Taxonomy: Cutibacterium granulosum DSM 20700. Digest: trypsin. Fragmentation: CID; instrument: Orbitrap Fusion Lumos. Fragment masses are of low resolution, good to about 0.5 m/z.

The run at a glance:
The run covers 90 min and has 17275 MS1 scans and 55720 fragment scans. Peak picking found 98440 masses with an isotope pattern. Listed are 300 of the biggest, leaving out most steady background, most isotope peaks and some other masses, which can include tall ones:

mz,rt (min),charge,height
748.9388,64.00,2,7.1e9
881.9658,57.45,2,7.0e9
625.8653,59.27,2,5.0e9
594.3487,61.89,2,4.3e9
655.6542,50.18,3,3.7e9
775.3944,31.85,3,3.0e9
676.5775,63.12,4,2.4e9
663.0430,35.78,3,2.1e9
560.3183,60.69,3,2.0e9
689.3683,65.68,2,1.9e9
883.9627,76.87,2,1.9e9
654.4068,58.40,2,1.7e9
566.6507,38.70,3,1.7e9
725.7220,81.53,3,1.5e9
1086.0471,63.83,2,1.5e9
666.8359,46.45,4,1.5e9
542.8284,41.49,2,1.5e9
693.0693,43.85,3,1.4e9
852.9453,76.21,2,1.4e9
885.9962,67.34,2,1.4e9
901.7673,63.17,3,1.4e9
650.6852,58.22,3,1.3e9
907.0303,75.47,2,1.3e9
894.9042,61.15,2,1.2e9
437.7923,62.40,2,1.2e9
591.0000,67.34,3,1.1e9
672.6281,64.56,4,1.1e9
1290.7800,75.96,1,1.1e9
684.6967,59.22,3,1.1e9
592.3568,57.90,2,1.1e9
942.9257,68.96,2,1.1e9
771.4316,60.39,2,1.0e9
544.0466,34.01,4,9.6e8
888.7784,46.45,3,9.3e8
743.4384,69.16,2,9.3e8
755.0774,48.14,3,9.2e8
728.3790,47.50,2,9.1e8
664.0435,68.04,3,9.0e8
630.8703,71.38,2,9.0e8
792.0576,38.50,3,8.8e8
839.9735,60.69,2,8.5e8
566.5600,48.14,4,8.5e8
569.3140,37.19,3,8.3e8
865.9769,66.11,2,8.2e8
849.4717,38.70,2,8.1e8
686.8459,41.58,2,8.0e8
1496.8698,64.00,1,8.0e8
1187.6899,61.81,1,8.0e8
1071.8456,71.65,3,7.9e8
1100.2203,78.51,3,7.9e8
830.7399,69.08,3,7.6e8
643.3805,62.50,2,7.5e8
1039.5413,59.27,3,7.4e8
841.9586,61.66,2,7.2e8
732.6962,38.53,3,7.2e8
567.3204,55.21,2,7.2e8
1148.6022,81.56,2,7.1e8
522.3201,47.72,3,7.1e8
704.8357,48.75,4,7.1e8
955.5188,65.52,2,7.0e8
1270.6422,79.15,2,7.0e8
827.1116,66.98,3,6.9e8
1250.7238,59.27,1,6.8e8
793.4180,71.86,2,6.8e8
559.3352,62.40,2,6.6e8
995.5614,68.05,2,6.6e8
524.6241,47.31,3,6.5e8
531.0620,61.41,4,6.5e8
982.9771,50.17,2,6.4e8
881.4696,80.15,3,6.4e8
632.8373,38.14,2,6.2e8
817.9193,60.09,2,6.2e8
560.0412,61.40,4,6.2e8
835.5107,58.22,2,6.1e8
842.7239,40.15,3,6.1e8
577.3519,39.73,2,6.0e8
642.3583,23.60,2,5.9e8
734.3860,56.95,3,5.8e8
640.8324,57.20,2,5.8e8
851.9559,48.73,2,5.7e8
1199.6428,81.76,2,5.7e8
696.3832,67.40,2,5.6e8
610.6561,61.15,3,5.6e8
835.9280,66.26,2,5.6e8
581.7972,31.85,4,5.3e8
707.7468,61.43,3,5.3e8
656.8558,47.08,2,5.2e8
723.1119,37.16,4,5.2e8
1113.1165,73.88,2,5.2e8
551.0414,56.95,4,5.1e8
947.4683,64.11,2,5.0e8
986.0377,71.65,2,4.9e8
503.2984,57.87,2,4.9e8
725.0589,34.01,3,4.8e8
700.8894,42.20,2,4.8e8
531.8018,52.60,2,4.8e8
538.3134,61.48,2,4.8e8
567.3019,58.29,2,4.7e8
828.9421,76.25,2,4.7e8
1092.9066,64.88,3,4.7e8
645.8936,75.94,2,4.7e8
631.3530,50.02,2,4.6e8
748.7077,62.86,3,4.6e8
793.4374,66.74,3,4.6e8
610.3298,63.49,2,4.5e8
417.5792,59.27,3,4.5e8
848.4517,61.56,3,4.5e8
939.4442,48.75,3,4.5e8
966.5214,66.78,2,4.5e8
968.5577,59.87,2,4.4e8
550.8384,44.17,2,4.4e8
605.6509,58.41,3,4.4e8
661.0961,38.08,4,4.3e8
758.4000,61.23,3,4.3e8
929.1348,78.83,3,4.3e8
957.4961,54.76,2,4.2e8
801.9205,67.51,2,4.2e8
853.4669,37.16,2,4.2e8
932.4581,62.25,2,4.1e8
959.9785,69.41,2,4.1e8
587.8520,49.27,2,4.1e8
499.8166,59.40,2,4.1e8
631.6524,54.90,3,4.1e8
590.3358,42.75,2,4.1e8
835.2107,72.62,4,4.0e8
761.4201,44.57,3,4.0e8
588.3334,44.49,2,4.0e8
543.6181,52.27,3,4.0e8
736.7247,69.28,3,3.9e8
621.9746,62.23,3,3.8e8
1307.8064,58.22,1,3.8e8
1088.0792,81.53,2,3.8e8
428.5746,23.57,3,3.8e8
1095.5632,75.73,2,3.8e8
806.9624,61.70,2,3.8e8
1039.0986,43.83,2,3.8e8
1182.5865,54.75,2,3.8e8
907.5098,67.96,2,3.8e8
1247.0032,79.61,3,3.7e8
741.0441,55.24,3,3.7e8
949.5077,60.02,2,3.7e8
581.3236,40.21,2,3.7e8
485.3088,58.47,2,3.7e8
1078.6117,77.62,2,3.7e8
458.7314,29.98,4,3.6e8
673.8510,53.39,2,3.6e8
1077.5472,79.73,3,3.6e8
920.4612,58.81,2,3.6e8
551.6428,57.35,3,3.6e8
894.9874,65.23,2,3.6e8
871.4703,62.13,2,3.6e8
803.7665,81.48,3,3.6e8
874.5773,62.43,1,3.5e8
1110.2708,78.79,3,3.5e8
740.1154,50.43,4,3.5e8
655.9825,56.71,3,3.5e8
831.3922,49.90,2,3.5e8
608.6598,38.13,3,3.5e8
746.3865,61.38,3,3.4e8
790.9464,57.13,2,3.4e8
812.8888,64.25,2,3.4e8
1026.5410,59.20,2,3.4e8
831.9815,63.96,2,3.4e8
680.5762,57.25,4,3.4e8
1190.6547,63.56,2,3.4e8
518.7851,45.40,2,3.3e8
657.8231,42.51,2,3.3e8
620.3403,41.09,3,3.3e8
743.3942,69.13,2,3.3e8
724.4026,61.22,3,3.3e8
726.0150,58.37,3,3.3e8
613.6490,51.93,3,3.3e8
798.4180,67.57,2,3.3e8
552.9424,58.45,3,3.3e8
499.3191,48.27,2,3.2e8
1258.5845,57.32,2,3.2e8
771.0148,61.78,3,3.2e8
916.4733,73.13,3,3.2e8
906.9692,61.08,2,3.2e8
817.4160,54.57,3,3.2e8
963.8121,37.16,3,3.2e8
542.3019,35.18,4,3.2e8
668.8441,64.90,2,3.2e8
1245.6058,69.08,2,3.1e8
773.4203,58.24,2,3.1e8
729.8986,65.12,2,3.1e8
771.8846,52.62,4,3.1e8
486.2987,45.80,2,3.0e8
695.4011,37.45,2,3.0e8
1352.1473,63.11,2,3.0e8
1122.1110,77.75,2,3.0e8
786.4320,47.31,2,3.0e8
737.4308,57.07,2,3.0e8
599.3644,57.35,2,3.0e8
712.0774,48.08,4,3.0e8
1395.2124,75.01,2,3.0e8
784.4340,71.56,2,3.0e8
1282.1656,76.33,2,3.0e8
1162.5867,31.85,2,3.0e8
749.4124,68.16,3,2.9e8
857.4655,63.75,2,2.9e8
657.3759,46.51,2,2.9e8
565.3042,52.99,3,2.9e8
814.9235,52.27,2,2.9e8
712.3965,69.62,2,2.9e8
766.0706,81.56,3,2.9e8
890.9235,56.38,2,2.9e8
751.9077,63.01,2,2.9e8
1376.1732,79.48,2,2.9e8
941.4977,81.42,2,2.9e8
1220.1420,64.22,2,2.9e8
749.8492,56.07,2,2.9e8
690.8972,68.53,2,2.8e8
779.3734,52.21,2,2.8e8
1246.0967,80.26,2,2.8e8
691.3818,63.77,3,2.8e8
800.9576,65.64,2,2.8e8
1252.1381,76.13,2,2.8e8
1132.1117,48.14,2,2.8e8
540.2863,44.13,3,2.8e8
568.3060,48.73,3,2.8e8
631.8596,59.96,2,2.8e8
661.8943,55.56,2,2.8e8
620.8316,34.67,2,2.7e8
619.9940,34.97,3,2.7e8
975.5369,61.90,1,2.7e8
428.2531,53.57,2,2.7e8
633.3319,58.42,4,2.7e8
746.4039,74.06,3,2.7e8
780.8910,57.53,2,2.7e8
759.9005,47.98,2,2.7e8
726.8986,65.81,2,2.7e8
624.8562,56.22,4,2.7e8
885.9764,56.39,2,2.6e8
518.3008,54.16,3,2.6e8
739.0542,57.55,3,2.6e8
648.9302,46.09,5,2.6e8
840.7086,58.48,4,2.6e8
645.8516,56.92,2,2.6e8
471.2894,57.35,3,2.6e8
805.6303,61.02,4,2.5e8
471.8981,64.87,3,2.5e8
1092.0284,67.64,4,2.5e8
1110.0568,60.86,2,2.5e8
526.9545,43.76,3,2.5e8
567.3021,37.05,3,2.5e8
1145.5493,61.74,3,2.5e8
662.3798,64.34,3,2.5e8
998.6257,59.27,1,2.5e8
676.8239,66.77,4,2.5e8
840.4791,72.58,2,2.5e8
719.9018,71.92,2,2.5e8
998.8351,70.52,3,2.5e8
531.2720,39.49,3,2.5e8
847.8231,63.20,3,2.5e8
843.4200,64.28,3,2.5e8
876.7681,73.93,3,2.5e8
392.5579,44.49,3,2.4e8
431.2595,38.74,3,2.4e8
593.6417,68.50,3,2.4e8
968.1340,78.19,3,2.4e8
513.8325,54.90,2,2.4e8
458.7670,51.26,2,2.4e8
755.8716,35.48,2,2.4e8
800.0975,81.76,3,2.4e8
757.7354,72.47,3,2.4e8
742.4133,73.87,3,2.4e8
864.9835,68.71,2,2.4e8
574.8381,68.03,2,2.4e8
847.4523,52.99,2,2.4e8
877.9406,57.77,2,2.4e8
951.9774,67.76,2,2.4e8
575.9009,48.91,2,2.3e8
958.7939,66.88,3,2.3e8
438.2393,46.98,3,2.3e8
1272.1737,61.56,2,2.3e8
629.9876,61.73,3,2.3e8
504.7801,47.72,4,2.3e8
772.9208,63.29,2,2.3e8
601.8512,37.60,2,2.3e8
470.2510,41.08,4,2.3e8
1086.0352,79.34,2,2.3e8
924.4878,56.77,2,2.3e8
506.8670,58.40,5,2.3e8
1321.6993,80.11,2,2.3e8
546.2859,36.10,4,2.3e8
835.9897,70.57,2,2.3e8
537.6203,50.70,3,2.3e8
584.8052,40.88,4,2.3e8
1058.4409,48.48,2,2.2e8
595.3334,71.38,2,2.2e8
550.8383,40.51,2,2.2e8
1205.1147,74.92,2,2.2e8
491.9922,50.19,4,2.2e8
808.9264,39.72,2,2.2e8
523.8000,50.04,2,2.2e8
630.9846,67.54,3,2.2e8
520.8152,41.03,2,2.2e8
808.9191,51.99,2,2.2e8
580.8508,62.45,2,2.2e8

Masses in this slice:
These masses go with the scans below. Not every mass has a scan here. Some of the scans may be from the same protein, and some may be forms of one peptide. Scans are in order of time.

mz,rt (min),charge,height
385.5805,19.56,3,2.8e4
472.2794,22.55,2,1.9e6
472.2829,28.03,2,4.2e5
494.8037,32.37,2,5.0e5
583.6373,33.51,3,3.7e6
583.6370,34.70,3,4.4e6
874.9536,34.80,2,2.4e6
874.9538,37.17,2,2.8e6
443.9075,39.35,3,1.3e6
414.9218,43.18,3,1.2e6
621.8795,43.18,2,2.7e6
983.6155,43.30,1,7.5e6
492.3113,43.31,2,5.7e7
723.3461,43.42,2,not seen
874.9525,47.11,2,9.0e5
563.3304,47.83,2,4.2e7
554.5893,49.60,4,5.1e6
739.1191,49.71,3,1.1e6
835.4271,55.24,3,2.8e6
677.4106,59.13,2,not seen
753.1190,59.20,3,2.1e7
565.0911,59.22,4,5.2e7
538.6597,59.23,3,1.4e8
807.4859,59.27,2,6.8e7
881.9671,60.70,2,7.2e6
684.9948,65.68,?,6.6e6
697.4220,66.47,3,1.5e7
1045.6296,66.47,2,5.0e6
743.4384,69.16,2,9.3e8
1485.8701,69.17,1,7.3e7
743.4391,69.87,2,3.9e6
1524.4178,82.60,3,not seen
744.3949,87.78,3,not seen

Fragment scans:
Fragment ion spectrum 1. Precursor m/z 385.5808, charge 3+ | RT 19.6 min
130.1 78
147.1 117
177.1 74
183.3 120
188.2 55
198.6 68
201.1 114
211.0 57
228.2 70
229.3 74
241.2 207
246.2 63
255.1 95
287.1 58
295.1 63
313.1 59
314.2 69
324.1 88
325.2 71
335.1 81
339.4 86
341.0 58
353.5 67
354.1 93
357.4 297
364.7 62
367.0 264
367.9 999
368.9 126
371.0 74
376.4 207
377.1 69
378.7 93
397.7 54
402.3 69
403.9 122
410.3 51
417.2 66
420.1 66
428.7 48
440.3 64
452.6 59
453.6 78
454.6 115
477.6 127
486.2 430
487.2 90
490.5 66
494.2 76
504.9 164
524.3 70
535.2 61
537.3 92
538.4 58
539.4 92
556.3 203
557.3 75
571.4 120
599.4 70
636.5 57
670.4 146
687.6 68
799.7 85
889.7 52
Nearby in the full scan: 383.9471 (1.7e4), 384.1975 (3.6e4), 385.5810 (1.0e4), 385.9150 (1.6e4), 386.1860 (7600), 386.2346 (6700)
Fragment matches: {"147.1": "y1 +K", "556.3": "y5", "335.1": "y6²⁺ +I", "486.2": "b4", "599.4": "b5 +I", "670.4": "b6 +A", "504.9": "b9²⁺ +KPI", "130.1": "y1-NH3", "339.4": "y3-H2O or b3-H2O", "357.4": "y3 or b3", "487.2": "b4 M+1", "557.3": "y5 M+1"}
Ranking:
1. RSIEIAKPIK: 99%
Protein: Large ribosomal subunit protein bL9 (rplI, A0A9X5R3K1)

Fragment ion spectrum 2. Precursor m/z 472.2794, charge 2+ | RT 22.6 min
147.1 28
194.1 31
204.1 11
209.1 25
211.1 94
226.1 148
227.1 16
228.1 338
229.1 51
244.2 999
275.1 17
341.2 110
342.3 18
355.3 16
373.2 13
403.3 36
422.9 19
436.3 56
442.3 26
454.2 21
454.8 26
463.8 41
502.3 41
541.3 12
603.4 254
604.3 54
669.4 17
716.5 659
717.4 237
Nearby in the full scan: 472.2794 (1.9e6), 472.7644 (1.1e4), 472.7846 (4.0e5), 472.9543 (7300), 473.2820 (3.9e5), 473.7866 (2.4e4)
Fragment matches: {"147.1": "y1 +K", "204.1": "y2 +G", "403.3": "y4 +QA", "502.3": "y5 +V", "603.4": "y6 +T", "716.5": "y7 +I", "228.1": "b2 +VQ", "341.2": "b3 +I", "442.3": "b4 +T", "541.3": "b5 +V", "669.4": "b6 +Q", "211.1": "b2-NH3", "604.3": "y6 M+1", "717.4": "y7 M+1"}
Ranking:
1. VQITVQAGK: 90%
Protein: Large ribosomal subunit protein bL9 (rplI, A0A9X5R3K1)

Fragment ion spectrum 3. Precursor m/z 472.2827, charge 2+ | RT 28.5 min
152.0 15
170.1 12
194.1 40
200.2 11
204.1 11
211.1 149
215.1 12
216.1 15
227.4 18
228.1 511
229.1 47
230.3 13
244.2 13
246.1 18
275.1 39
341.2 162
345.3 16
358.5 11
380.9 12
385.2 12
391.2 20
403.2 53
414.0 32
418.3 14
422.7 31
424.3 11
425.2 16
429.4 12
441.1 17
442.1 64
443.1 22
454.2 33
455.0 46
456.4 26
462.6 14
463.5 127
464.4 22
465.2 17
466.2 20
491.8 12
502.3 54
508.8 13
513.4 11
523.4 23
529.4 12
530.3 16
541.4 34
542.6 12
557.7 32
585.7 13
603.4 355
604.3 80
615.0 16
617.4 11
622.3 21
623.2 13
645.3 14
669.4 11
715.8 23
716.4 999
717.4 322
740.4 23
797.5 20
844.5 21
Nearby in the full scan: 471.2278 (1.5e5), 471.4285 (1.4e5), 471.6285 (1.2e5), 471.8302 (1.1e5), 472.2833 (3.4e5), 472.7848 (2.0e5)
The same precursor as scan 2, but 6 min later. Shared peaks include that scan's b2, b3, b5, y4, y5, y6 and y7.
Fragment matches: {"275.1": "y3 +AGK", "403.2": "y4 +Q", "502.3": "y5 +V", "603.4": "y6 +T", "716.4": "y7 +I", "844.5": "y8 +Q", "422.7": "y8²⁺", "228.1": "b2 +VQ", "341.2": "b3 +I", "541.4": "b5 +TV", "740.4": "b7 +QA", "211.1": "b2-NH3", "523.4": "b5-H2O", "463.5": "precursor-H2O²⁺", "542.6": "b5 M+1", "604.3": "y6 M+1", "717.4": "y7 M+1"}
Ranking:
1. VQITVQAGK: 99%
Protein: Large ribosomal subunit protein bL9 (rplI, A0A9X5R3K1)

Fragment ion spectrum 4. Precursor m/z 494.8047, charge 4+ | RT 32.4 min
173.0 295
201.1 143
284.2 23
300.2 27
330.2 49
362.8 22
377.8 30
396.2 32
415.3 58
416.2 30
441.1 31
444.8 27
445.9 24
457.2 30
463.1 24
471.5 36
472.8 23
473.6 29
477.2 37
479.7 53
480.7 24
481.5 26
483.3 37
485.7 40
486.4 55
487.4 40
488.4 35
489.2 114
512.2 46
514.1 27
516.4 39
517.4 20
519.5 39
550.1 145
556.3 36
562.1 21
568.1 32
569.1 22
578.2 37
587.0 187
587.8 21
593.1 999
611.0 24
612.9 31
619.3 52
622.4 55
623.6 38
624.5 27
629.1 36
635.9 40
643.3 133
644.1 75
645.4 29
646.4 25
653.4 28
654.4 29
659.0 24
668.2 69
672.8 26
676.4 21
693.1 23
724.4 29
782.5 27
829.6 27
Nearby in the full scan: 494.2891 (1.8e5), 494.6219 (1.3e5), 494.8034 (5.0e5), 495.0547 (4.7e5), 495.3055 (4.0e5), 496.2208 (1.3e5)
Fragment matches: {"782.5": "y8", "550.1": "y16³⁺", "593.1": "y17³⁺ +E", "201.1": "b2 +SI", "330.2": "b3 +E", "173.0": "a2", "587.0": "y17-H2O³⁺ or y17-NH3³⁺"}
Ranking:
1. SIEIAKPIKTIGTHAVAVK: 95%
Protein: Large ribosomal subunit protein bL9 (rplI, A0A9X5R3K1)

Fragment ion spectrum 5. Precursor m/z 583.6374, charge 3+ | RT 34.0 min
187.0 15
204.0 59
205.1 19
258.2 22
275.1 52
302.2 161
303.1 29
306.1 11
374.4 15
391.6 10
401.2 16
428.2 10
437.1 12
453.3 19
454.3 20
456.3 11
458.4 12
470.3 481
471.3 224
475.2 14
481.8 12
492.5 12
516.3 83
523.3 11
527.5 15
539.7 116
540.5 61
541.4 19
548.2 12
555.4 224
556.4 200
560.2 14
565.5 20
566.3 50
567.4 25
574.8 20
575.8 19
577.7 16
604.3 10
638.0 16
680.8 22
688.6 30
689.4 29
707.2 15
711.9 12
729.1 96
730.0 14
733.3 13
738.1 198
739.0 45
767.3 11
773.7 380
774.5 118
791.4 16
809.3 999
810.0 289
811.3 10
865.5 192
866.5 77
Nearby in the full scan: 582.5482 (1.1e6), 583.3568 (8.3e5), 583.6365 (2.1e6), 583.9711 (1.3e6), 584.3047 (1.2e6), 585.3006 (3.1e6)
Fragment matches: {"204.0": "y2 +AN", "275.1": "y3 +A", "688.6": "b13²⁺", "738.1": "b14²⁺ +V", "773.7": "b15²⁺ +A", "516.3": "b15³⁺", "809.3": "b16²⁺ +A", "539.7": "b16³⁺", "258.2": "y3-NH3", "729.1": "b14-H2O²⁺"}
Ranking:
1. LHNSITGHVSVETVAAN: 90%
Protein: Large ribosomal subunit protein bL9 (rplI, A0A9X5R3K1)

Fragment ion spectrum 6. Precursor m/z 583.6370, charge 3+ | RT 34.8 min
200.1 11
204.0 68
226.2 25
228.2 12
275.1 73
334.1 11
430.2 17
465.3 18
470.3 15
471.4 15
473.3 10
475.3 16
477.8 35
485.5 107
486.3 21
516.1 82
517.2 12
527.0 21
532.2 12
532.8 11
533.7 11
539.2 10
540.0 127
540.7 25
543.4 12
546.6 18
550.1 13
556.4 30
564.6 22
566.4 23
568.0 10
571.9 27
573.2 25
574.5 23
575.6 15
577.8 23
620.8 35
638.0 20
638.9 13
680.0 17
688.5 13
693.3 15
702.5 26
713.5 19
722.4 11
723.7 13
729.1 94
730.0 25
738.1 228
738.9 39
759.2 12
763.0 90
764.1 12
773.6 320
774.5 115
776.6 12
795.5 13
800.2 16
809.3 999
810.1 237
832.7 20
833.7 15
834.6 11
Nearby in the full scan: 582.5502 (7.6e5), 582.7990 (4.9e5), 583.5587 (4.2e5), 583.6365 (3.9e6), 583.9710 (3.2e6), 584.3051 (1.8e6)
Same precursor as scan 5. Shared peaks include that scan's b14²⁺, b15²⁺, b15³⁺, b16²⁺, y2 and y3.
Fragment matches: {"204.0": "y2 +AN", "275.1": "y3 +A", "573.2": "b11²⁺", "738.1": "b14²⁺ +ETV", "773.6": "b15²⁺ +A", "516.1": "b15³⁺", "809.3": "b16²⁺ +A", "729.1": "b14-H2O²⁺", "540.0": "b16³⁺ or y16-H2O³⁺", "577.8": "precursor-H2O³⁺"}
Ranking:
1. LHNSITGHVSVETVAAN: 99%
Protein: Large ribosomal subunit protein bL9 (rplI, A0A9X5R3K1)

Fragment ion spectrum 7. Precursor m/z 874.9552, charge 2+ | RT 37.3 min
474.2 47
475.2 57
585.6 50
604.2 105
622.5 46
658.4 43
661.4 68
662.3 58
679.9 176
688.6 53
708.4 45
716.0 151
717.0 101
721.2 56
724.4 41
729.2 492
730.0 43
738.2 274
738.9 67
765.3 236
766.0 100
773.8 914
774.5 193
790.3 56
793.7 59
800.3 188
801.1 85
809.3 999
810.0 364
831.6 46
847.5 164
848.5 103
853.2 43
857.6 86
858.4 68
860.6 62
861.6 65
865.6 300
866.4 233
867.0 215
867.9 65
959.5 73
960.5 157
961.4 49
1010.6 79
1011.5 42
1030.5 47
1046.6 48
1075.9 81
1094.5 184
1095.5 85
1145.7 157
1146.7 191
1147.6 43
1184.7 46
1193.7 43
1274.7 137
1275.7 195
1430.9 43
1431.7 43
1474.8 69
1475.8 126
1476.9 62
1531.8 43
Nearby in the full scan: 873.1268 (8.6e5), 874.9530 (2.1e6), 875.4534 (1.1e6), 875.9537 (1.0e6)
The same neutral mass as scan 5, at another charge, but 3 min later. The peaks in common include scan 5's b14²⁺, b15²⁺ and b16²⁺.
Fragment matches: {"475.2": "y5", "604.2": "y6 +E", "790.3": "y8 +SV", "1184.7": "y12", "860.6": "b8", "959.5": "b9 +V", "1046.6": "b10 +S", "1145.7": "b11 +V", "1274.7": "b12 +E", "1474.8": "b14 +TV", "738.2": "b14²⁺", "773.8": "b15²⁺ +A", "809.3": "b16²⁺ +A", "865.6": "precursor-H2O²⁺"}
Ranking:
1. LHNSITGHVSVETVAAN: 99%
Protein: Large ribosomal subunit protein bL9 (rplI, A0A9X5R3K1)

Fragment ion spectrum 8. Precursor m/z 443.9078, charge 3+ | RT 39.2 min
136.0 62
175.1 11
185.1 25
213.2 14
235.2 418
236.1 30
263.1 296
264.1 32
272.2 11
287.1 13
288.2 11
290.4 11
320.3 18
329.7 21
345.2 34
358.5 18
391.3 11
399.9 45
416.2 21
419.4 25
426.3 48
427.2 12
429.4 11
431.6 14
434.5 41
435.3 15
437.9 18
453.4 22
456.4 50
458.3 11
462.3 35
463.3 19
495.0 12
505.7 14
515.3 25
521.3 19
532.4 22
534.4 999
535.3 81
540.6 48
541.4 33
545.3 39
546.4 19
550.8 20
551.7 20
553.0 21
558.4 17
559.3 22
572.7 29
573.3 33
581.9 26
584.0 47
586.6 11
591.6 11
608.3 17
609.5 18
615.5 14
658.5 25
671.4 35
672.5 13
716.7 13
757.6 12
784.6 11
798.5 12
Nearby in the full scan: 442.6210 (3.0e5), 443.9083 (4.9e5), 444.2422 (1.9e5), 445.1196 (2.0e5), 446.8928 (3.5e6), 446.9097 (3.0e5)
Fragment matches: {"426.3": "y4", "573.3": "y5 +F", "399.9": "y7²⁺ +PQ", "456.4": "y8²⁺ +L", "534.4": "y10²⁺ +GV", "584.0": "y11²⁺ +V", "263.1": "b2 +YV", "419.4": "b4 +GV", "532.4": "b5 +L", "235.2": "a2", "427.2": "y4 M+1"}
Ranking:
1. YVGVLPQFGGHR: 99%
Protein: maltose alpha-D-glucosyltransferase (H641_01843, U1GIR2)

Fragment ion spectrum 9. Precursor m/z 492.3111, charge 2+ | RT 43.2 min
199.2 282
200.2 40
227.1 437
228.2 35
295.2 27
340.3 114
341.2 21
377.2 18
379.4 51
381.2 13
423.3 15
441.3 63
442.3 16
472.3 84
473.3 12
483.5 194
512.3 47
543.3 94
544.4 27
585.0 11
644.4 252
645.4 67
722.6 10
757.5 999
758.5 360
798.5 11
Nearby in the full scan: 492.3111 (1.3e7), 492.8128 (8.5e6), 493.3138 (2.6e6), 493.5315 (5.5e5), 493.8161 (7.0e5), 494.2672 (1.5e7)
Fragment matches: {"472.3": "y4", "543.3": "y5 +A", "644.4": "y6 +T", "757.5": "y7 +L", "379.4": "y7²⁺", "227.1": "b2 +LI", "340.3": "b3 +L", "441.3": "b4 +T", "512.3": "b5 +A", "722.6": "b7 +PI", "423.3": "b4-H2O", "199.2": "a2", "483.5": "precursor-H2O²⁺", "442.3": "b4 M+1", "473.3": "y4 M+1", "544.4": "y5 M+1", "645.4": "y6 M+1", "758.5": "y7 M+1"}
Ranking:
1. LILTAPIDK: 99%
Protein: Large ribosomal subunit protein bL9 (rplI, A0A9X5R3K1)

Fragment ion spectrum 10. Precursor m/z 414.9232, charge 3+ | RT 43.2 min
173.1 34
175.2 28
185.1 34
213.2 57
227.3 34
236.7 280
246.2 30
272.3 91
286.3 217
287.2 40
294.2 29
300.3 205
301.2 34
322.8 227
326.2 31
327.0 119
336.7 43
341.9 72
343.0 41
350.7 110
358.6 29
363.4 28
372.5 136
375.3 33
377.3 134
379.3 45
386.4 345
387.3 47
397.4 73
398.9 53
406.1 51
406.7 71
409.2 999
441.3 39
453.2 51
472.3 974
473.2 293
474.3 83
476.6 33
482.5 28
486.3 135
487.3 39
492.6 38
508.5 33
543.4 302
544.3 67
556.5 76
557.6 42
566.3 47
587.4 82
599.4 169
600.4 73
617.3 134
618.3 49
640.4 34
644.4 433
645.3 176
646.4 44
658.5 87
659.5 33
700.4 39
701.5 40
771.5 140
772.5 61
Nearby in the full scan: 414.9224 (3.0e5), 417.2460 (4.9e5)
Against scan 9, this peptide measures about 259.14 Da heavier. Shared peaks include that scan's y4, y5, y6 and y7²⁺. Moved by the same mass: that scan's b2 to 486.3 (b4 here), b3 to 599.4 (b5 here), b4 to 700.4 (b6 here), b5 to 771.5 (b7 here).
Fragment matches: {"375.3": "y3 +IDK", "472.3": "y4 +P", "236.7": "y4²⁺", "543.4": "y5 +A", "272.3": "y5²⁺", "644.4": "y6 +T", "322.8": "y6²⁺", "379.3": "y7²⁺ +L", "556.5": "y10²⁺ +KLI", "486.3": "b4", "599.4": "b5 +L", "300.3": "b5²⁺", "700.4": "b6 +T", "350.7": "b6²⁺", "771.5": "b7 +A", "386.4": "b7²⁺", "377.3": "b7-H2O²⁺", "409.2": "precursor-H2O³⁺", "473.2": "y4 M+1", "487.3": "b4 M+1", "544.3": "y5 M+1", "600.4": "b5 M+1", "645.3": "y6 M+1", "772.5": "b7 M+1"}
Ranking:
1. MKLILTAPIDK: 99%
Protein: Large ribosomal subunit protein bL9 (rplI, A0A9X5R3K1)

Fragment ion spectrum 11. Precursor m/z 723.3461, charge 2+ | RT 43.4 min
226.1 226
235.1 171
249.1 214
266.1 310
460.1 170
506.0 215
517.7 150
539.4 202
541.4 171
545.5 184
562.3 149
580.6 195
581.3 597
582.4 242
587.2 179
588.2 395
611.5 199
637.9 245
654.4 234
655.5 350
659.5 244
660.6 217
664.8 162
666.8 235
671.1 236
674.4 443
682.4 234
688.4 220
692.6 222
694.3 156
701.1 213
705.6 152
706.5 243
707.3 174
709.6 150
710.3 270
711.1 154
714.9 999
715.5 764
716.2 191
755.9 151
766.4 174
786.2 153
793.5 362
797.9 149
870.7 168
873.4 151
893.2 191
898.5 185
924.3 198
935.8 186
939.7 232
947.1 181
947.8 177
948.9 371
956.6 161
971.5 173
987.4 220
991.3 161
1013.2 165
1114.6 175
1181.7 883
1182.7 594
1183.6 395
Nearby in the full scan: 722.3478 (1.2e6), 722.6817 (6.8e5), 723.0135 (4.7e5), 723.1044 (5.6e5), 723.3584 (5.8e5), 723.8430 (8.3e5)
Fragment matches: -
Ranking: none found

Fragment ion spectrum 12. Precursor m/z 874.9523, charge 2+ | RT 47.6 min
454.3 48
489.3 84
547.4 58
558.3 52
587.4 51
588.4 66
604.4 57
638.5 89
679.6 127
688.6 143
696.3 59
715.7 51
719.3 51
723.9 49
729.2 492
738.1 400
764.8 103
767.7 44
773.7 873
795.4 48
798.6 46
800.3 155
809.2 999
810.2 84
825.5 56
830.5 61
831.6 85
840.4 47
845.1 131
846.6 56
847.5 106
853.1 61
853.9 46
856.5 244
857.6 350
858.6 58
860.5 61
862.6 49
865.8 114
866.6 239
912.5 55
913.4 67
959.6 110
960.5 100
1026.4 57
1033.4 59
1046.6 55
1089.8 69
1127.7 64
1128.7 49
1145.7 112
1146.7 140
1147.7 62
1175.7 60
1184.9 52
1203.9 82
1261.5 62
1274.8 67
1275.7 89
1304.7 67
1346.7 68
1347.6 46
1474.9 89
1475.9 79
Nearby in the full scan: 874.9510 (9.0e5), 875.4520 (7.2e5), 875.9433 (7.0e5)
Same neutral mass as scan 5, at another charge, but 14 min later. Recurring here: that scan's b13²⁺, b14²⁺, b15²⁺ and b16²⁺.
Fragment matches: {"604.4": "y6", "1026.4": "y10", "860.5": "b8", "959.6": "b9 +V", "1046.6": "b10 +S", "1145.7": "b11 +V", "1274.8": "b12 +E", "688.6": "b13²⁺ +T", "1474.9": "b14 +V", "738.1": "b14²⁺", "773.7": "b15²⁺ +A", "809.2": "b16²⁺ +A", "587.4": "y6-NH3", "547.4": "b5-H2O", "1127.7": "b11-H2O", "638.5": "a6", "865.8": "precursor-H2O²⁺", "1475.9": "b14 M+1"}
Ranking:
1. LHNSITGHVSVETVAAN: 99%
Protein: Large ribosomal subunit protein bL9 (rplI, A0A9X5R3K1)

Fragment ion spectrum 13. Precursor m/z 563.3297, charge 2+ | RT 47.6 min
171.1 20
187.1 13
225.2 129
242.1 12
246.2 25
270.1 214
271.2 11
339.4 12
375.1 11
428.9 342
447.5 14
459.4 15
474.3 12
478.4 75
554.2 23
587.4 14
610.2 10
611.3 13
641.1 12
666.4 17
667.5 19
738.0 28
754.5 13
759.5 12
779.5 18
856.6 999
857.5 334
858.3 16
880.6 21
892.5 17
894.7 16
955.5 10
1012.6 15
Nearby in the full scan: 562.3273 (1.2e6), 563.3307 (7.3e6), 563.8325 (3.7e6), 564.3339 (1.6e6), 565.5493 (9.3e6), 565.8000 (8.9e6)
Fragment matches: {"246.2": "y2 +VK", "856.6": "y8", "428.9": "y8²⁺", "478.4": "y9²⁺ +V", "171.1": "b2 +LG", "270.1": "b3 +V", "880.6": "b9", "554.2": "precursor-H2O²⁺", "857.5": "y8 M+1"}
Ranking:
1. LGVPGDIVEVK: 99%
Protein: Large ribosomal subunit protein bL9 (rplI, A0A9X5R3K1)

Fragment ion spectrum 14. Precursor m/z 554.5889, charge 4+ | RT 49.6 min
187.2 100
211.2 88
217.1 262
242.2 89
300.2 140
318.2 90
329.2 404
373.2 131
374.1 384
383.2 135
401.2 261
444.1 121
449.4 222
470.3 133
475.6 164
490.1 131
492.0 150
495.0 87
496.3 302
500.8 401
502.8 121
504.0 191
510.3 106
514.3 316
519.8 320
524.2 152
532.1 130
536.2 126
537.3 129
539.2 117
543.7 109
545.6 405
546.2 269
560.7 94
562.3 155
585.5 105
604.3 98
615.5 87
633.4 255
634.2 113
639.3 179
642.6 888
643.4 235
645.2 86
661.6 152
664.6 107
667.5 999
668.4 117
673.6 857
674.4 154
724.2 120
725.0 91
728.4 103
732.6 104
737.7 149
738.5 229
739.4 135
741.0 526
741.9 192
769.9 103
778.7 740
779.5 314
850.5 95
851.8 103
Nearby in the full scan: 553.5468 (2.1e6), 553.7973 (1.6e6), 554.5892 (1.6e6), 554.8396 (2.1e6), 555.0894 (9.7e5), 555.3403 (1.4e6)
Fragment matches: {"737.7": "y6", "560.7": "y9²⁺ +ILR", "374.1": "y9³⁺", "673.6": "y11²⁺ +PE", "778.7": "y13²⁺ +PL", "667.5": "y17³⁺", "217.1": "b2 +TD", "318.2": "b3 +T", "510.3": "y4-NH3", "300.2": "b3-H2O", "401.2": "b4-H2O", "514.3": "b5-H2O"}
Ranking:
1. TDTTIKPLPEILRPLVRPR: 99%
Protein: Delta-aminolevulinic acid dehydratase (H641_05335, U1FCG5)

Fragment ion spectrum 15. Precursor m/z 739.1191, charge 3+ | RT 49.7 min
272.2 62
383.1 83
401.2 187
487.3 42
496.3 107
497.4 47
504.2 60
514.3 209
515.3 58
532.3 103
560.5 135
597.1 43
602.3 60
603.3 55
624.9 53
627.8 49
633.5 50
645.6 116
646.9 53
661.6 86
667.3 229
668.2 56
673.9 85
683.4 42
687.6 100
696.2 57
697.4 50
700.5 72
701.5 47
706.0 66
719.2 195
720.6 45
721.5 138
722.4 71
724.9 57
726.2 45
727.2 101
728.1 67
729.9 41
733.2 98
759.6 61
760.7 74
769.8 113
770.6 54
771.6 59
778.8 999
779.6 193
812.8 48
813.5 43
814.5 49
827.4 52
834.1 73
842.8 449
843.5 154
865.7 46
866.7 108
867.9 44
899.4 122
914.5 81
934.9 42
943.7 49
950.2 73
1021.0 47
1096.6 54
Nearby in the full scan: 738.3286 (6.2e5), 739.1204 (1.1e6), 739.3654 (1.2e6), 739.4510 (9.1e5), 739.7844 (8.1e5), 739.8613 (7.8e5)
Same neutral mass as scan 14, at another charge and at about the same time. Shared peaks include that scan's y9²⁺, y11²⁺, y13²⁺ and y17³⁺.
Fragment matches: {"272.2": "y2 +PR", "560.5": "y9²⁺", "624.9": "y10²⁺ +E", "673.9": "y11²⁺ +P", "778.8": "y13²⁺ +PL", "842.8": "y14²⁺ +K", "899.4": "y15²⁺ +I", "667.3": "y17³⁺ +TT", "532.3": "b5", "1096.6": "b10", "401.2": "b4-H2O", "514.3": "b5-H2O", "733.2": "precursor-H2O³⁺", "515.3": "b5-H2O M+1"}
Ranking:
1. TDTTIKPLPEILRPLVRPR: 99%
Protein: Delta-aminolevulinic acid dehydratase (H641_05335, U1FCG5)

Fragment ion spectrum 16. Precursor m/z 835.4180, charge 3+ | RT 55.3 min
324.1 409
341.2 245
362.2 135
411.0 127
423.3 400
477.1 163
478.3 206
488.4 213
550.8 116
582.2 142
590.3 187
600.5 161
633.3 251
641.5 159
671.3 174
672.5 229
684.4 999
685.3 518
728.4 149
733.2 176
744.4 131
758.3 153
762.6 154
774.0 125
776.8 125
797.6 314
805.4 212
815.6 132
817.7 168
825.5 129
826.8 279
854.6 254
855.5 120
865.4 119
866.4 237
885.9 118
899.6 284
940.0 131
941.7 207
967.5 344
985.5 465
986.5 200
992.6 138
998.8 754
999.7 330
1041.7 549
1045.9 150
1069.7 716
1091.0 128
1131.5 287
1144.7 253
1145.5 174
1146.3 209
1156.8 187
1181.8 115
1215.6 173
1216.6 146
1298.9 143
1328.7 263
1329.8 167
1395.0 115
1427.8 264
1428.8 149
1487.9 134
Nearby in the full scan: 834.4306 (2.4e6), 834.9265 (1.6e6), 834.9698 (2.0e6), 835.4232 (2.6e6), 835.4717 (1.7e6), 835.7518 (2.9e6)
Fragment matches: {"633.3": "y7", "762.6": "y8 +E", "899.6": "y9 +H", "671.3": "y14²⁺", "826.8": "y17²⁺ +ALQ", "590.3": "y18³⁺ +D", "1041.7": "y21²⁺ +GEQ", "1091.0": "y22²⁺ +V", "324.1": "b2 +WH", "423.3": "b3 +V", "744.4": "y8-H2O", "1156.8": "y12 or b23-H2O²⁺"}
Ranking:
1. WHVGEQDALQALGSLHESTGVGGR: 90%
Protein: Cob(I)alamin adenolsyltransferase/cobinamide ATP-dependent adenolsyltransferase (H641_08872, U1EUE6)

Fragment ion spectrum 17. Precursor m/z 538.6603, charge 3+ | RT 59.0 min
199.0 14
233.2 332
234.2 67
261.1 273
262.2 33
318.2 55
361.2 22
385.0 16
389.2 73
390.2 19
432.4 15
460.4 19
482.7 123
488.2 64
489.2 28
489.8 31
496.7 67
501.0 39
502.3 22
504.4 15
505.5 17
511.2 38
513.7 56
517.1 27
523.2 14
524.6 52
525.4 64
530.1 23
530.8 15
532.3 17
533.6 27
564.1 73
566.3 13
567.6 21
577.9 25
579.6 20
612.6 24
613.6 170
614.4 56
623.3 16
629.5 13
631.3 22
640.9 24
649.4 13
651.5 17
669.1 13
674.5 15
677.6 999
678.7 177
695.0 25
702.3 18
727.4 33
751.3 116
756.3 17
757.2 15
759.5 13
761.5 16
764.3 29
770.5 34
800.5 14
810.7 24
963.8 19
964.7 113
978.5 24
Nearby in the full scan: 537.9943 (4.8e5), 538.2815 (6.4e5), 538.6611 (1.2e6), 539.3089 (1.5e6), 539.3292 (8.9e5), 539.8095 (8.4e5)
Fragment matches: {"613.6": "y12²⁺", "677.6": "y14²⁺ +GA", "751.3": "y15²⁺ +F", "261.1": "b2 +LF", "318.2": "b3 +G", "389.2": "b4 +A", "488.2": "b5 +V", "233.2": "a2", "390.2": "b4 M+1", "489.2": "b5 M+1"}
Ranking:
1. LFGAVTPADIALAVKK: 99%
Protein: Large ribosomal subunit protein bL9 (rplI, A0A9X5R3K1)

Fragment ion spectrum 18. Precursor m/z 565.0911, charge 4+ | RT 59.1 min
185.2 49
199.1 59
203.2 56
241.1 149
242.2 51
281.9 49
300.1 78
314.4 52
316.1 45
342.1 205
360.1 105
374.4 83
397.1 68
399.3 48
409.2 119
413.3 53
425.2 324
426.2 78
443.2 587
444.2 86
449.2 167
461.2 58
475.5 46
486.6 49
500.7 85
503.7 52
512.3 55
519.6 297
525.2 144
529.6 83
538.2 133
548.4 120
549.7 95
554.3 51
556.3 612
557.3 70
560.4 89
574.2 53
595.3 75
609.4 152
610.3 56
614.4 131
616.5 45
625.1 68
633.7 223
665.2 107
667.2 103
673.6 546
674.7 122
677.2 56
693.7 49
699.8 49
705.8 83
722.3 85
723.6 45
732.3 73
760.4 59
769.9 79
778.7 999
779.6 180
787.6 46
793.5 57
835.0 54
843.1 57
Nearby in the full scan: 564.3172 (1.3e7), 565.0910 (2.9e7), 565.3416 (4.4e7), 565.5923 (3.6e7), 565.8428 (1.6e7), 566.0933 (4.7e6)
Against scan 15, this peptide measures about 42.00 Da heavier. Shared peaks include scan 15's y9²⁺, y10²⁺, y11²⁺, y13²⁺ and y17³⁺. Shifted by that mass: scan 15's b5 to 574.2.
Fragment matches: {"560.4": "y9²⁺", "625.1": "y10²⁺ +E", "673.6": "y11²⁺ +P", "778.7": "y13²⁺ +PL", "519.6": "y13³⁺", "633.7": "y16³⁺ +TIK", "667.2": "y17³⁺ +T", "705.8": "y18³⁺ +D", "360.1": "b3 +(ac)-TDT", "461.2": "b4 +T", "574.2": "b5 +I", "241.1": "b2-H2O", "342.1": "b3-H2O", "443.2": "b4-H2O", "556.3": "b5-H2O or y14-H2O³⁺", "444.2": "b4-H2O M+1"}
Ranking:
1. (ac)-TDTTIKPLPEILRPLVRPR: 99%
Protein: Delta-aminolevulinic acid dehydratase (H641_05335, U1FCG5)

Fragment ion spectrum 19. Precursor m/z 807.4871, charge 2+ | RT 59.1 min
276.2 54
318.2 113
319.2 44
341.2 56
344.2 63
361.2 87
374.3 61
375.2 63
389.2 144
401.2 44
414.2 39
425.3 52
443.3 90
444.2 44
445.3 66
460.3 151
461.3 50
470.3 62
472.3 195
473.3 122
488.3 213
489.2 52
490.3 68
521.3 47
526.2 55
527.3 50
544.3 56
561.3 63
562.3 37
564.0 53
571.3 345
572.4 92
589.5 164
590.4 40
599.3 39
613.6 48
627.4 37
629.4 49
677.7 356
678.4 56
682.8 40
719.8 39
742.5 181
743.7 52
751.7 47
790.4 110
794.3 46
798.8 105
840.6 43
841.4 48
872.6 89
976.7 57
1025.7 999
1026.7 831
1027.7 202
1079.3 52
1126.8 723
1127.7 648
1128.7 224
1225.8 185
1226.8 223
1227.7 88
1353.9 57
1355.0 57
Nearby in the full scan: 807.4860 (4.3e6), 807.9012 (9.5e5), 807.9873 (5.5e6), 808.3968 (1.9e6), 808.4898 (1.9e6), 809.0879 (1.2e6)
Same neutral mass as scan 17, in a different charge state and at about the same time. Recurring here: that scan's b3, b4, b5, y12²⁺ and y14²⁺.
Fragment matches: {"374.3": "y3 +VKK", "445.3": "y4 +A", "629.4": "y6 +AL", "742.5": "y7 +I", "1025.7": "y10 +PAD", "1126.8": "y11 +T", "564.0": "y11²⁺", "1225.8": "y12 +V", "613.6": "y12²⁺", "1353.9": "y14 +GA", "677.7": "y14²⁺", "318.2": "b3 +LFG", "389.2": "b4 +A", "488.3": "b5 +V", "589.5": "b6 +T", "872.6": "b9 +PAD", "840.6": "y8-NH3", "470.3": "b5-H2O", "571.3": "b6-H2O", "361.2": "a4", "460.3": "a5", "561.3": "a6", "798.8": "precursor-H2O²⁺", "489.2": "b5 M+1", "572.4": "b6-H2O M+1", "590.4": "b6 M+1", "743.7": "y7 M+1", "1026.7": "y10 M+1", "1127.7": "y11 M+1", "1355.0": "y14 M+1"}
Ranking:
1. LFGAVTPADIALAVKK: 99%
Protein: Large ribosomal subunit protein bL9 (rplI, A0A9X5R3K1)

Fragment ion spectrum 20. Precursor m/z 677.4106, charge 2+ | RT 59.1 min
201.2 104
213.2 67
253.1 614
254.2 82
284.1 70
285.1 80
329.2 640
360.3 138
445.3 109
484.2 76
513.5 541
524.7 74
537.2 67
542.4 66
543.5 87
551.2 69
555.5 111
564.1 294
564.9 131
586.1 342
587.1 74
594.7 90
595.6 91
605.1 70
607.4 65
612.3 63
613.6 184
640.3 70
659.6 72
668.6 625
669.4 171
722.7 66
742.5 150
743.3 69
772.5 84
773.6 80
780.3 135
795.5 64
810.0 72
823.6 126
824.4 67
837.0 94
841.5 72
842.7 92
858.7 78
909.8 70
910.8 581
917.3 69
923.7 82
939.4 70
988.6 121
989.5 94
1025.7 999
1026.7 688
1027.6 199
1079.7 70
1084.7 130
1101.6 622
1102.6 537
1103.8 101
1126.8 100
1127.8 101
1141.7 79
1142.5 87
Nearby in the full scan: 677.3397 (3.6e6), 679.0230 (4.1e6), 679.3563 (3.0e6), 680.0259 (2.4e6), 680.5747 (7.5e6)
Against scan 19, this peptide measures about 260.15 Da lighter. The peaks in common include that scan's y4, y7, y10, y11, y11²⁺ and y12²⁺. Shifted by that mass: scan 19's b6 to 329.2 (b4 here), b9 to 612.3 (b7 here).
Fragment matches: {"445.3": "y4", "742.5": "y7 +IAL", "1025.7": "y10 +PAD", "513.5": "y10²⁺", "1126.8": "y11 +T", "564.1": "y11²⁺", "613.6": "y12²⁺ +V", "329.2": "b4", "612.3": "b7 +PAD", "1079.7": "b12", "668.6": "precursor-H2O²⁺", "743.3": "y7 M+1", "1026.7": "y10 M+1"}
Ranking:
1. GAVTPADIALAVKK: 60%
2. another sequence or form: 40%
Protein: Large ribosomal subunit protein bL9 (rplI, A0A9X5R3K1), if the peptide is right

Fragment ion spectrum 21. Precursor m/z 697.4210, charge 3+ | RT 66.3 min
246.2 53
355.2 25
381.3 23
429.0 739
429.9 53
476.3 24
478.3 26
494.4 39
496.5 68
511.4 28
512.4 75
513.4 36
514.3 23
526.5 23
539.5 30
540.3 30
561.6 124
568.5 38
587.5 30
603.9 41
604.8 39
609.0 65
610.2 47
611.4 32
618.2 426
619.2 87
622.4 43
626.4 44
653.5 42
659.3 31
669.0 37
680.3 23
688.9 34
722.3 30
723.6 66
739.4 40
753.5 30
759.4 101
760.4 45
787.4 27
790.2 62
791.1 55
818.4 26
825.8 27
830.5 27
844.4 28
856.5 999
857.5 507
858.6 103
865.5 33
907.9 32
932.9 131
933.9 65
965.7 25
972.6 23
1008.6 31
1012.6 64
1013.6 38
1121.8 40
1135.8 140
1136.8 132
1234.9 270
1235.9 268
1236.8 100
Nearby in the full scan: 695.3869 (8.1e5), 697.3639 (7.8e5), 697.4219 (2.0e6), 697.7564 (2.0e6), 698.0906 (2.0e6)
Against scan 13, this peptide measures about 964.60 Da heavier. The peaks in common include scan 13's y2, y8, y8²⁺ and y9²⁺. Moved by the same mass: that scan's b2 to 1135.8 (b11 here), b3 to 1234.9 (b12 here).
Fragment matches: {"246.2": "y2 +VK", "587.5": "y5 +IVE", "759.4": "y7 +GD", "856.5": "y8 +P", "429.0": "y8²⁺", "478.3": "y9²⁺ +V", "1012.6": "y10 +G", "790.2": "y15²⁺", "932.9": "y18²⁺ +LTA", "512.4": "b5", "965.7": "b9", "1135.8": "b11 +LG", "568.5": "b11²⁺", "1234.9": "b12 +V", "618.2": "b12²⁺", "972.6": "b19²⁺", "494.4": "b5-H2O", "760.4": "y7 M+1", "857.5": "y8 M+1", "1013.6": "y10 M+1"}
Ranking:
1. LILTAPIDKLGVPGDIVEVK: 99%
Protein: Large ribosomal subunit protein bL9 (rplI, A0A9X5R3K1)

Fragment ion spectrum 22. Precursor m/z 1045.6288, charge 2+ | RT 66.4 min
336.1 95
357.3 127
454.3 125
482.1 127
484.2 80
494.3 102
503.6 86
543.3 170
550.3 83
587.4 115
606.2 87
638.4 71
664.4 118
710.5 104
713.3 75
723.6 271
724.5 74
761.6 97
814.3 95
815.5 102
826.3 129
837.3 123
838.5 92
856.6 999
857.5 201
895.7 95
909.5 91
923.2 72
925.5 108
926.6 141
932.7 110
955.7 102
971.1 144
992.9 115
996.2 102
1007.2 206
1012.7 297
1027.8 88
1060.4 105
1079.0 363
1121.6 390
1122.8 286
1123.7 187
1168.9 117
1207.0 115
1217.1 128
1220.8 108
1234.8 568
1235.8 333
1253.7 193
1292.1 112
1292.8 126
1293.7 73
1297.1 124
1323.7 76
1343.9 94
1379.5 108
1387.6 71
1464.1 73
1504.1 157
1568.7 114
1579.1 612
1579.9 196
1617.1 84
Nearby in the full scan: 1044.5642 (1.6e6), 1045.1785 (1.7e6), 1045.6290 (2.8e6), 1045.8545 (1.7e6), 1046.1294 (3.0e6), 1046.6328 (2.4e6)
Same neutral mass as scan 21, at another charge and at about the same time. The peaks in common include that scan's b12, y5, y8, y10 and y18²⁺.
Fragment matches: {"587.4": "y5", "856.6": "y8 +PGD", "955.7": "y9 +V", "1012.7": "y10 +G", "1253.7": "y12 +KL", "1579.1": "y15 +PID", "932.7": "y18²⁺ +LTA", "1079.0": "b10", "1234.8": "b12 +GV", "1504.1": "b15 +PGD", "1617.1": "b16 +I", "923.2": "b18²⁺ +VE", "357.3": "y3-H2O", "1464.1": "y14-H2O", "494.3": "b5-H2O", "857.5": "y8 M+1", "1235.8": "b12 M+1"}
Ranking:
1. LILTAPIDKLGVPGDIVEVK: 90%
Protein: Large ribosomal subunit protein bL9 (rplI, A0A9X5R3K1)

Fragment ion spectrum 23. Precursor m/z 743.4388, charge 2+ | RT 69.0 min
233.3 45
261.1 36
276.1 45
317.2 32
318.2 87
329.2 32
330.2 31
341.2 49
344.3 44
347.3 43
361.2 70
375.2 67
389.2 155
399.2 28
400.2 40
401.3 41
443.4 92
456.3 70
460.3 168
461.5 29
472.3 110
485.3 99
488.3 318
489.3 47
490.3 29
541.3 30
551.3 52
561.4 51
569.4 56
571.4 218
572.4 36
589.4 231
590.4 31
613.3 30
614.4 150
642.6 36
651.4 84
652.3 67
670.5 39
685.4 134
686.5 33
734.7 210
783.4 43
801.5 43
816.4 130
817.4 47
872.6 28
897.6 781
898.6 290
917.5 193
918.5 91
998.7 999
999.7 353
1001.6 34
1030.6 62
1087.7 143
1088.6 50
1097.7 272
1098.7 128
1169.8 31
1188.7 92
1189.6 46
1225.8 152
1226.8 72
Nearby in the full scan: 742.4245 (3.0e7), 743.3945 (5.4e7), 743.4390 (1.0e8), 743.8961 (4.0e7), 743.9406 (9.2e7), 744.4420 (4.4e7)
Relative to scan 17, this peptide measures about 128.10 Da lighter. The peaks in common include that scan's b2, b3, b4 and b5.
Fragment matches: {"317.2": "y3 +AVK", "614.4": "y6 +IAL", "897.6": "y9 +PAD", "998.7": "y10 +T", "1097.7": "y11 +V", "1225.8": "y13 +GA", "261.1": "b2 +LF", "318.2": "b3 +G", "389.2": "b4 +A", "488.3": "b5 +V", "589.4": "b6 +T", "686.5": "b7 +P", "872.6": "b9 +AD", "1169.8": "b12 +IAL", "783.4": "y8-NH3", "571.4": "b6-H2O", "233.3": "a2", "361.2": "a4", "460.3": "a5", "561.4": "a6", "734.7": "precursor-H2O²⁺", "489.3": "b5 M+1", "590.4": "b6 M+1", "898.6": "y9 M+1", "999.7": "y10 M+1", "1098.7": "y11 M+1", "1226.8": "y13 M+1"}
Ranking:
1. LFGAVTPADIALAVK: 95%
Protein: Large ribosomal subunit protein bL9 (rplI, A0A9X5R3K1)

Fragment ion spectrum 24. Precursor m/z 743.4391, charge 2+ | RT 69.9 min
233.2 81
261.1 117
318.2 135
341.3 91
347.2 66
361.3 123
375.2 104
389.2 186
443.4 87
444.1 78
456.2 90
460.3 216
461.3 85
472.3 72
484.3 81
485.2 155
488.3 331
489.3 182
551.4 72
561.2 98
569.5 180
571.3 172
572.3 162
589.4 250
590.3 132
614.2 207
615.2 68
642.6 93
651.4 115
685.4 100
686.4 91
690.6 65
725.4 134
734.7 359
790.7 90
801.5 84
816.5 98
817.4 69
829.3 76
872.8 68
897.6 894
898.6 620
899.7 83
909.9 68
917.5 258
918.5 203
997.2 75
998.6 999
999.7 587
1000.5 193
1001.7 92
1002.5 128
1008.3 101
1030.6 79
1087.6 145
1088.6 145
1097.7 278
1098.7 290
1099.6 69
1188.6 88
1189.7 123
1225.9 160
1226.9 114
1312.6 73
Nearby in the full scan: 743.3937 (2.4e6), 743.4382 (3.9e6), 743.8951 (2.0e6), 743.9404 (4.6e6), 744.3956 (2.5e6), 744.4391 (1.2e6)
Same precursor as scan 23. The peaks in common include that scan's b3, b4, b5, b6, y9, y10, y11 and y13.
Fragment matches: {"897.6": "y9", "998.6": "y10 +T", "1097.7": "y11 +V", "1225.9": "y13 +GA", "261.1": "b2 +LF", "318.2": "b3 +G", "389.2": "b4 +A", "488.3": "b5 +V", "589.4": "b6 +T", "571.3": "b6-H2O", "233.2": "a2", "361.3": "a4", "460.3": "a5", "734.7": "precursor-H2O²⁺", "898.6": "y9 M+1", "999.7": "y10 M+1", "1226.9": "y13 M+1"}
Ranking:
1. LFGAVTPADIALAVK: 98%
Protein: Large ribosomal subunit protein bL9 (rplI, A0A9X5R3K1)

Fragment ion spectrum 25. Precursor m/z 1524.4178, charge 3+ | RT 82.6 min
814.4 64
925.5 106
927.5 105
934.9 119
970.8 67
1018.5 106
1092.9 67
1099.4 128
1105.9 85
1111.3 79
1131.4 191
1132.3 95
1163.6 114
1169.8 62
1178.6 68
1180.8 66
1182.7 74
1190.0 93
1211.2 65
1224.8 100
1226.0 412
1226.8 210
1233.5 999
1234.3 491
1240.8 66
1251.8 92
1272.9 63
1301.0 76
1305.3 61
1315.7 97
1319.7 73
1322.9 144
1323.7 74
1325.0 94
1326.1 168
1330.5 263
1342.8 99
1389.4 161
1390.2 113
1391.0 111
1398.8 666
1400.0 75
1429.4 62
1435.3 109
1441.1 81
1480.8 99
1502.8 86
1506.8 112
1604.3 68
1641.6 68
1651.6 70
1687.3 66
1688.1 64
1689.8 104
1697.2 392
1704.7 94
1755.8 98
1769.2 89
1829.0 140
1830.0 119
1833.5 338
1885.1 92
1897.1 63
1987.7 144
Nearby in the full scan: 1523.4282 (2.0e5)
Fragment matches: -
Ranking: unknown

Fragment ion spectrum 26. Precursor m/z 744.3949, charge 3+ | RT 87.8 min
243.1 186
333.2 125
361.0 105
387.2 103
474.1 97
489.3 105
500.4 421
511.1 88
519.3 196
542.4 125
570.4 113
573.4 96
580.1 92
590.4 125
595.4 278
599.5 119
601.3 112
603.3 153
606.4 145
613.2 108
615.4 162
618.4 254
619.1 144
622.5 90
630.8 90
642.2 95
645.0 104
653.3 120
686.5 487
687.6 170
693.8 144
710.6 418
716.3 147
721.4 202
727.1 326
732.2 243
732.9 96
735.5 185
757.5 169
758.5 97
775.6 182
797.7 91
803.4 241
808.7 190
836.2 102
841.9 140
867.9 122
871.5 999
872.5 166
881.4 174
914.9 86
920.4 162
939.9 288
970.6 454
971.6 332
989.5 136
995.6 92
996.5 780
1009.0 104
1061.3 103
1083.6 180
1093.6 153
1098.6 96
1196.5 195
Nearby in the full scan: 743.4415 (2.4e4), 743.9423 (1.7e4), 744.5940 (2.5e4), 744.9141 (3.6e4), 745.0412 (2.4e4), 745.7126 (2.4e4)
Fragment matches: {"996.5": "y9", "1093.6": "y10 +P", "693.8": "y12²⁺ +RH", "489.3": "b4", "732.2": "b6 +GW", "618.4": "b10²⁺", "686.5": "b18³⁺", "970.6": "b17-H2O²⁺", "710.6": "b12²⁺ or y18³⁺"}
Ranking:
1. THHIGWLRHPGKDDHVAVR: 90%
Protein: Anchored repeat-type ABC transporter, ATP-binding subunit (H641_04271, U1GFV5)

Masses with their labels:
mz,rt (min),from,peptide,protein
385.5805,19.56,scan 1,RSIEIAKPIK,rplI
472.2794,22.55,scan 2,VQITVQAGK,rplI
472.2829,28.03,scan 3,VQITVQAGK,rplI
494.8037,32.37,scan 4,SIEIAKPIKTIGTHAVAVK,rplI
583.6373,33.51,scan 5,LHNSITGHVSVETVAAN,rplI
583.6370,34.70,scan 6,LHNSITGHVSVETVAAN,rplI
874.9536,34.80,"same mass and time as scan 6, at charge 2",LHNSITGHVSVETVAAN,rplI
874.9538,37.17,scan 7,LHNSITGHVSVETVAAN,rplI
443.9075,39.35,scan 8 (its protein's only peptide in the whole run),YVGVLPQFGGHR,maltose alpha-D-glucosyltransferase (U1GIR2) (rests on one peptide)
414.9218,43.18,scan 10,MKLILTAPIDK,rplI
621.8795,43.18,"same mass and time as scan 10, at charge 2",MKLILTAPIDK,rplI
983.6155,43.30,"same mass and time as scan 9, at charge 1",LILTAPIDK,rplI
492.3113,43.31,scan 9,LILTAPIDK,rplI
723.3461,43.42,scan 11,unknown,-
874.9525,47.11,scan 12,LHNSITGHVSVETVAAN,rplI
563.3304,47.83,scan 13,LGVPGDIVEVK,rplI
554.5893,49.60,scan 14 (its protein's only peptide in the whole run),TDTTIKPLPEILRPLVRPR,Delta-aminolevulinic acid dehydratase (U1FCG5) (rests on one peptide)
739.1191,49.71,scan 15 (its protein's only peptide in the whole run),TDTTIKPLPEILRPLVRPR,Delta-aminolevulinic acid dehydratase (U1FCG5) (rests on one peptide)
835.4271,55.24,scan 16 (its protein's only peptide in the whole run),WHVGEQDALQALGSLHESTGVGGR,Cob(I)alamin adenolsyltransferase/cobinamide ATP-dependent adenolsyltransferase (U1EUE6) (rests on one peptide)
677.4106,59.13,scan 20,GAVTPADIALAVKK (uncertain),"rplI, if the peptide is right"
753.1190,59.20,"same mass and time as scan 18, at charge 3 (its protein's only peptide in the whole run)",(ac)-TDTTIKPLPEILRPLVRPR,Delta-aminolevulinic acid dehydratase (U1FCG5) (rests on one peptide)
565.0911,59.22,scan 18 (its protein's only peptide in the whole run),(ac)-TDTTIKPLPEILRPLVRPR,Delta-aminolevulinic acid dehydratase (U1FCG5) (rests on one peptide)
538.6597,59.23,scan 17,LFGAVTPADIALAVKK,rplI
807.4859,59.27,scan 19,LFGAVTPADIALAVKK,rplI
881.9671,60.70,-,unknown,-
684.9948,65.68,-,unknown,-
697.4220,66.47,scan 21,LILTAPIDKLGVPGDIVEVK,rplI
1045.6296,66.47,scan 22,LILTAPIDKLGVPGDIVEVK,rplI
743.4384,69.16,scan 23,LFGAVTPADIALAVK,rplI
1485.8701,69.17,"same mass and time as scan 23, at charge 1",LFGAVTPADIALAVK,rplI
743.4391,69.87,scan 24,LFGAVTPADIALAVK,rplI
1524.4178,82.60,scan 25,unknown,-
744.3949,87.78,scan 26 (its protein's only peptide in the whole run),THHIGWLRHPGKDDHVAVR,"Anchored repeat-type ABC transporter, ATP-binding subunit (U1GFV5) (rests on one peptide)"

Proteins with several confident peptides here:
- Scans 1, 2, 3, 4, 5, 6, 7, 9, 10, 12, 13, 17, 19, 21, 22, 23 and 24: 10 peptides of Large ribosomal subunit protein bL9 (rplI, A0A9X5R3K1). These scans cover residues 1-22, 77-85, 89-104 and 113-149 of its 149 residues. Scan 20 may belong here too.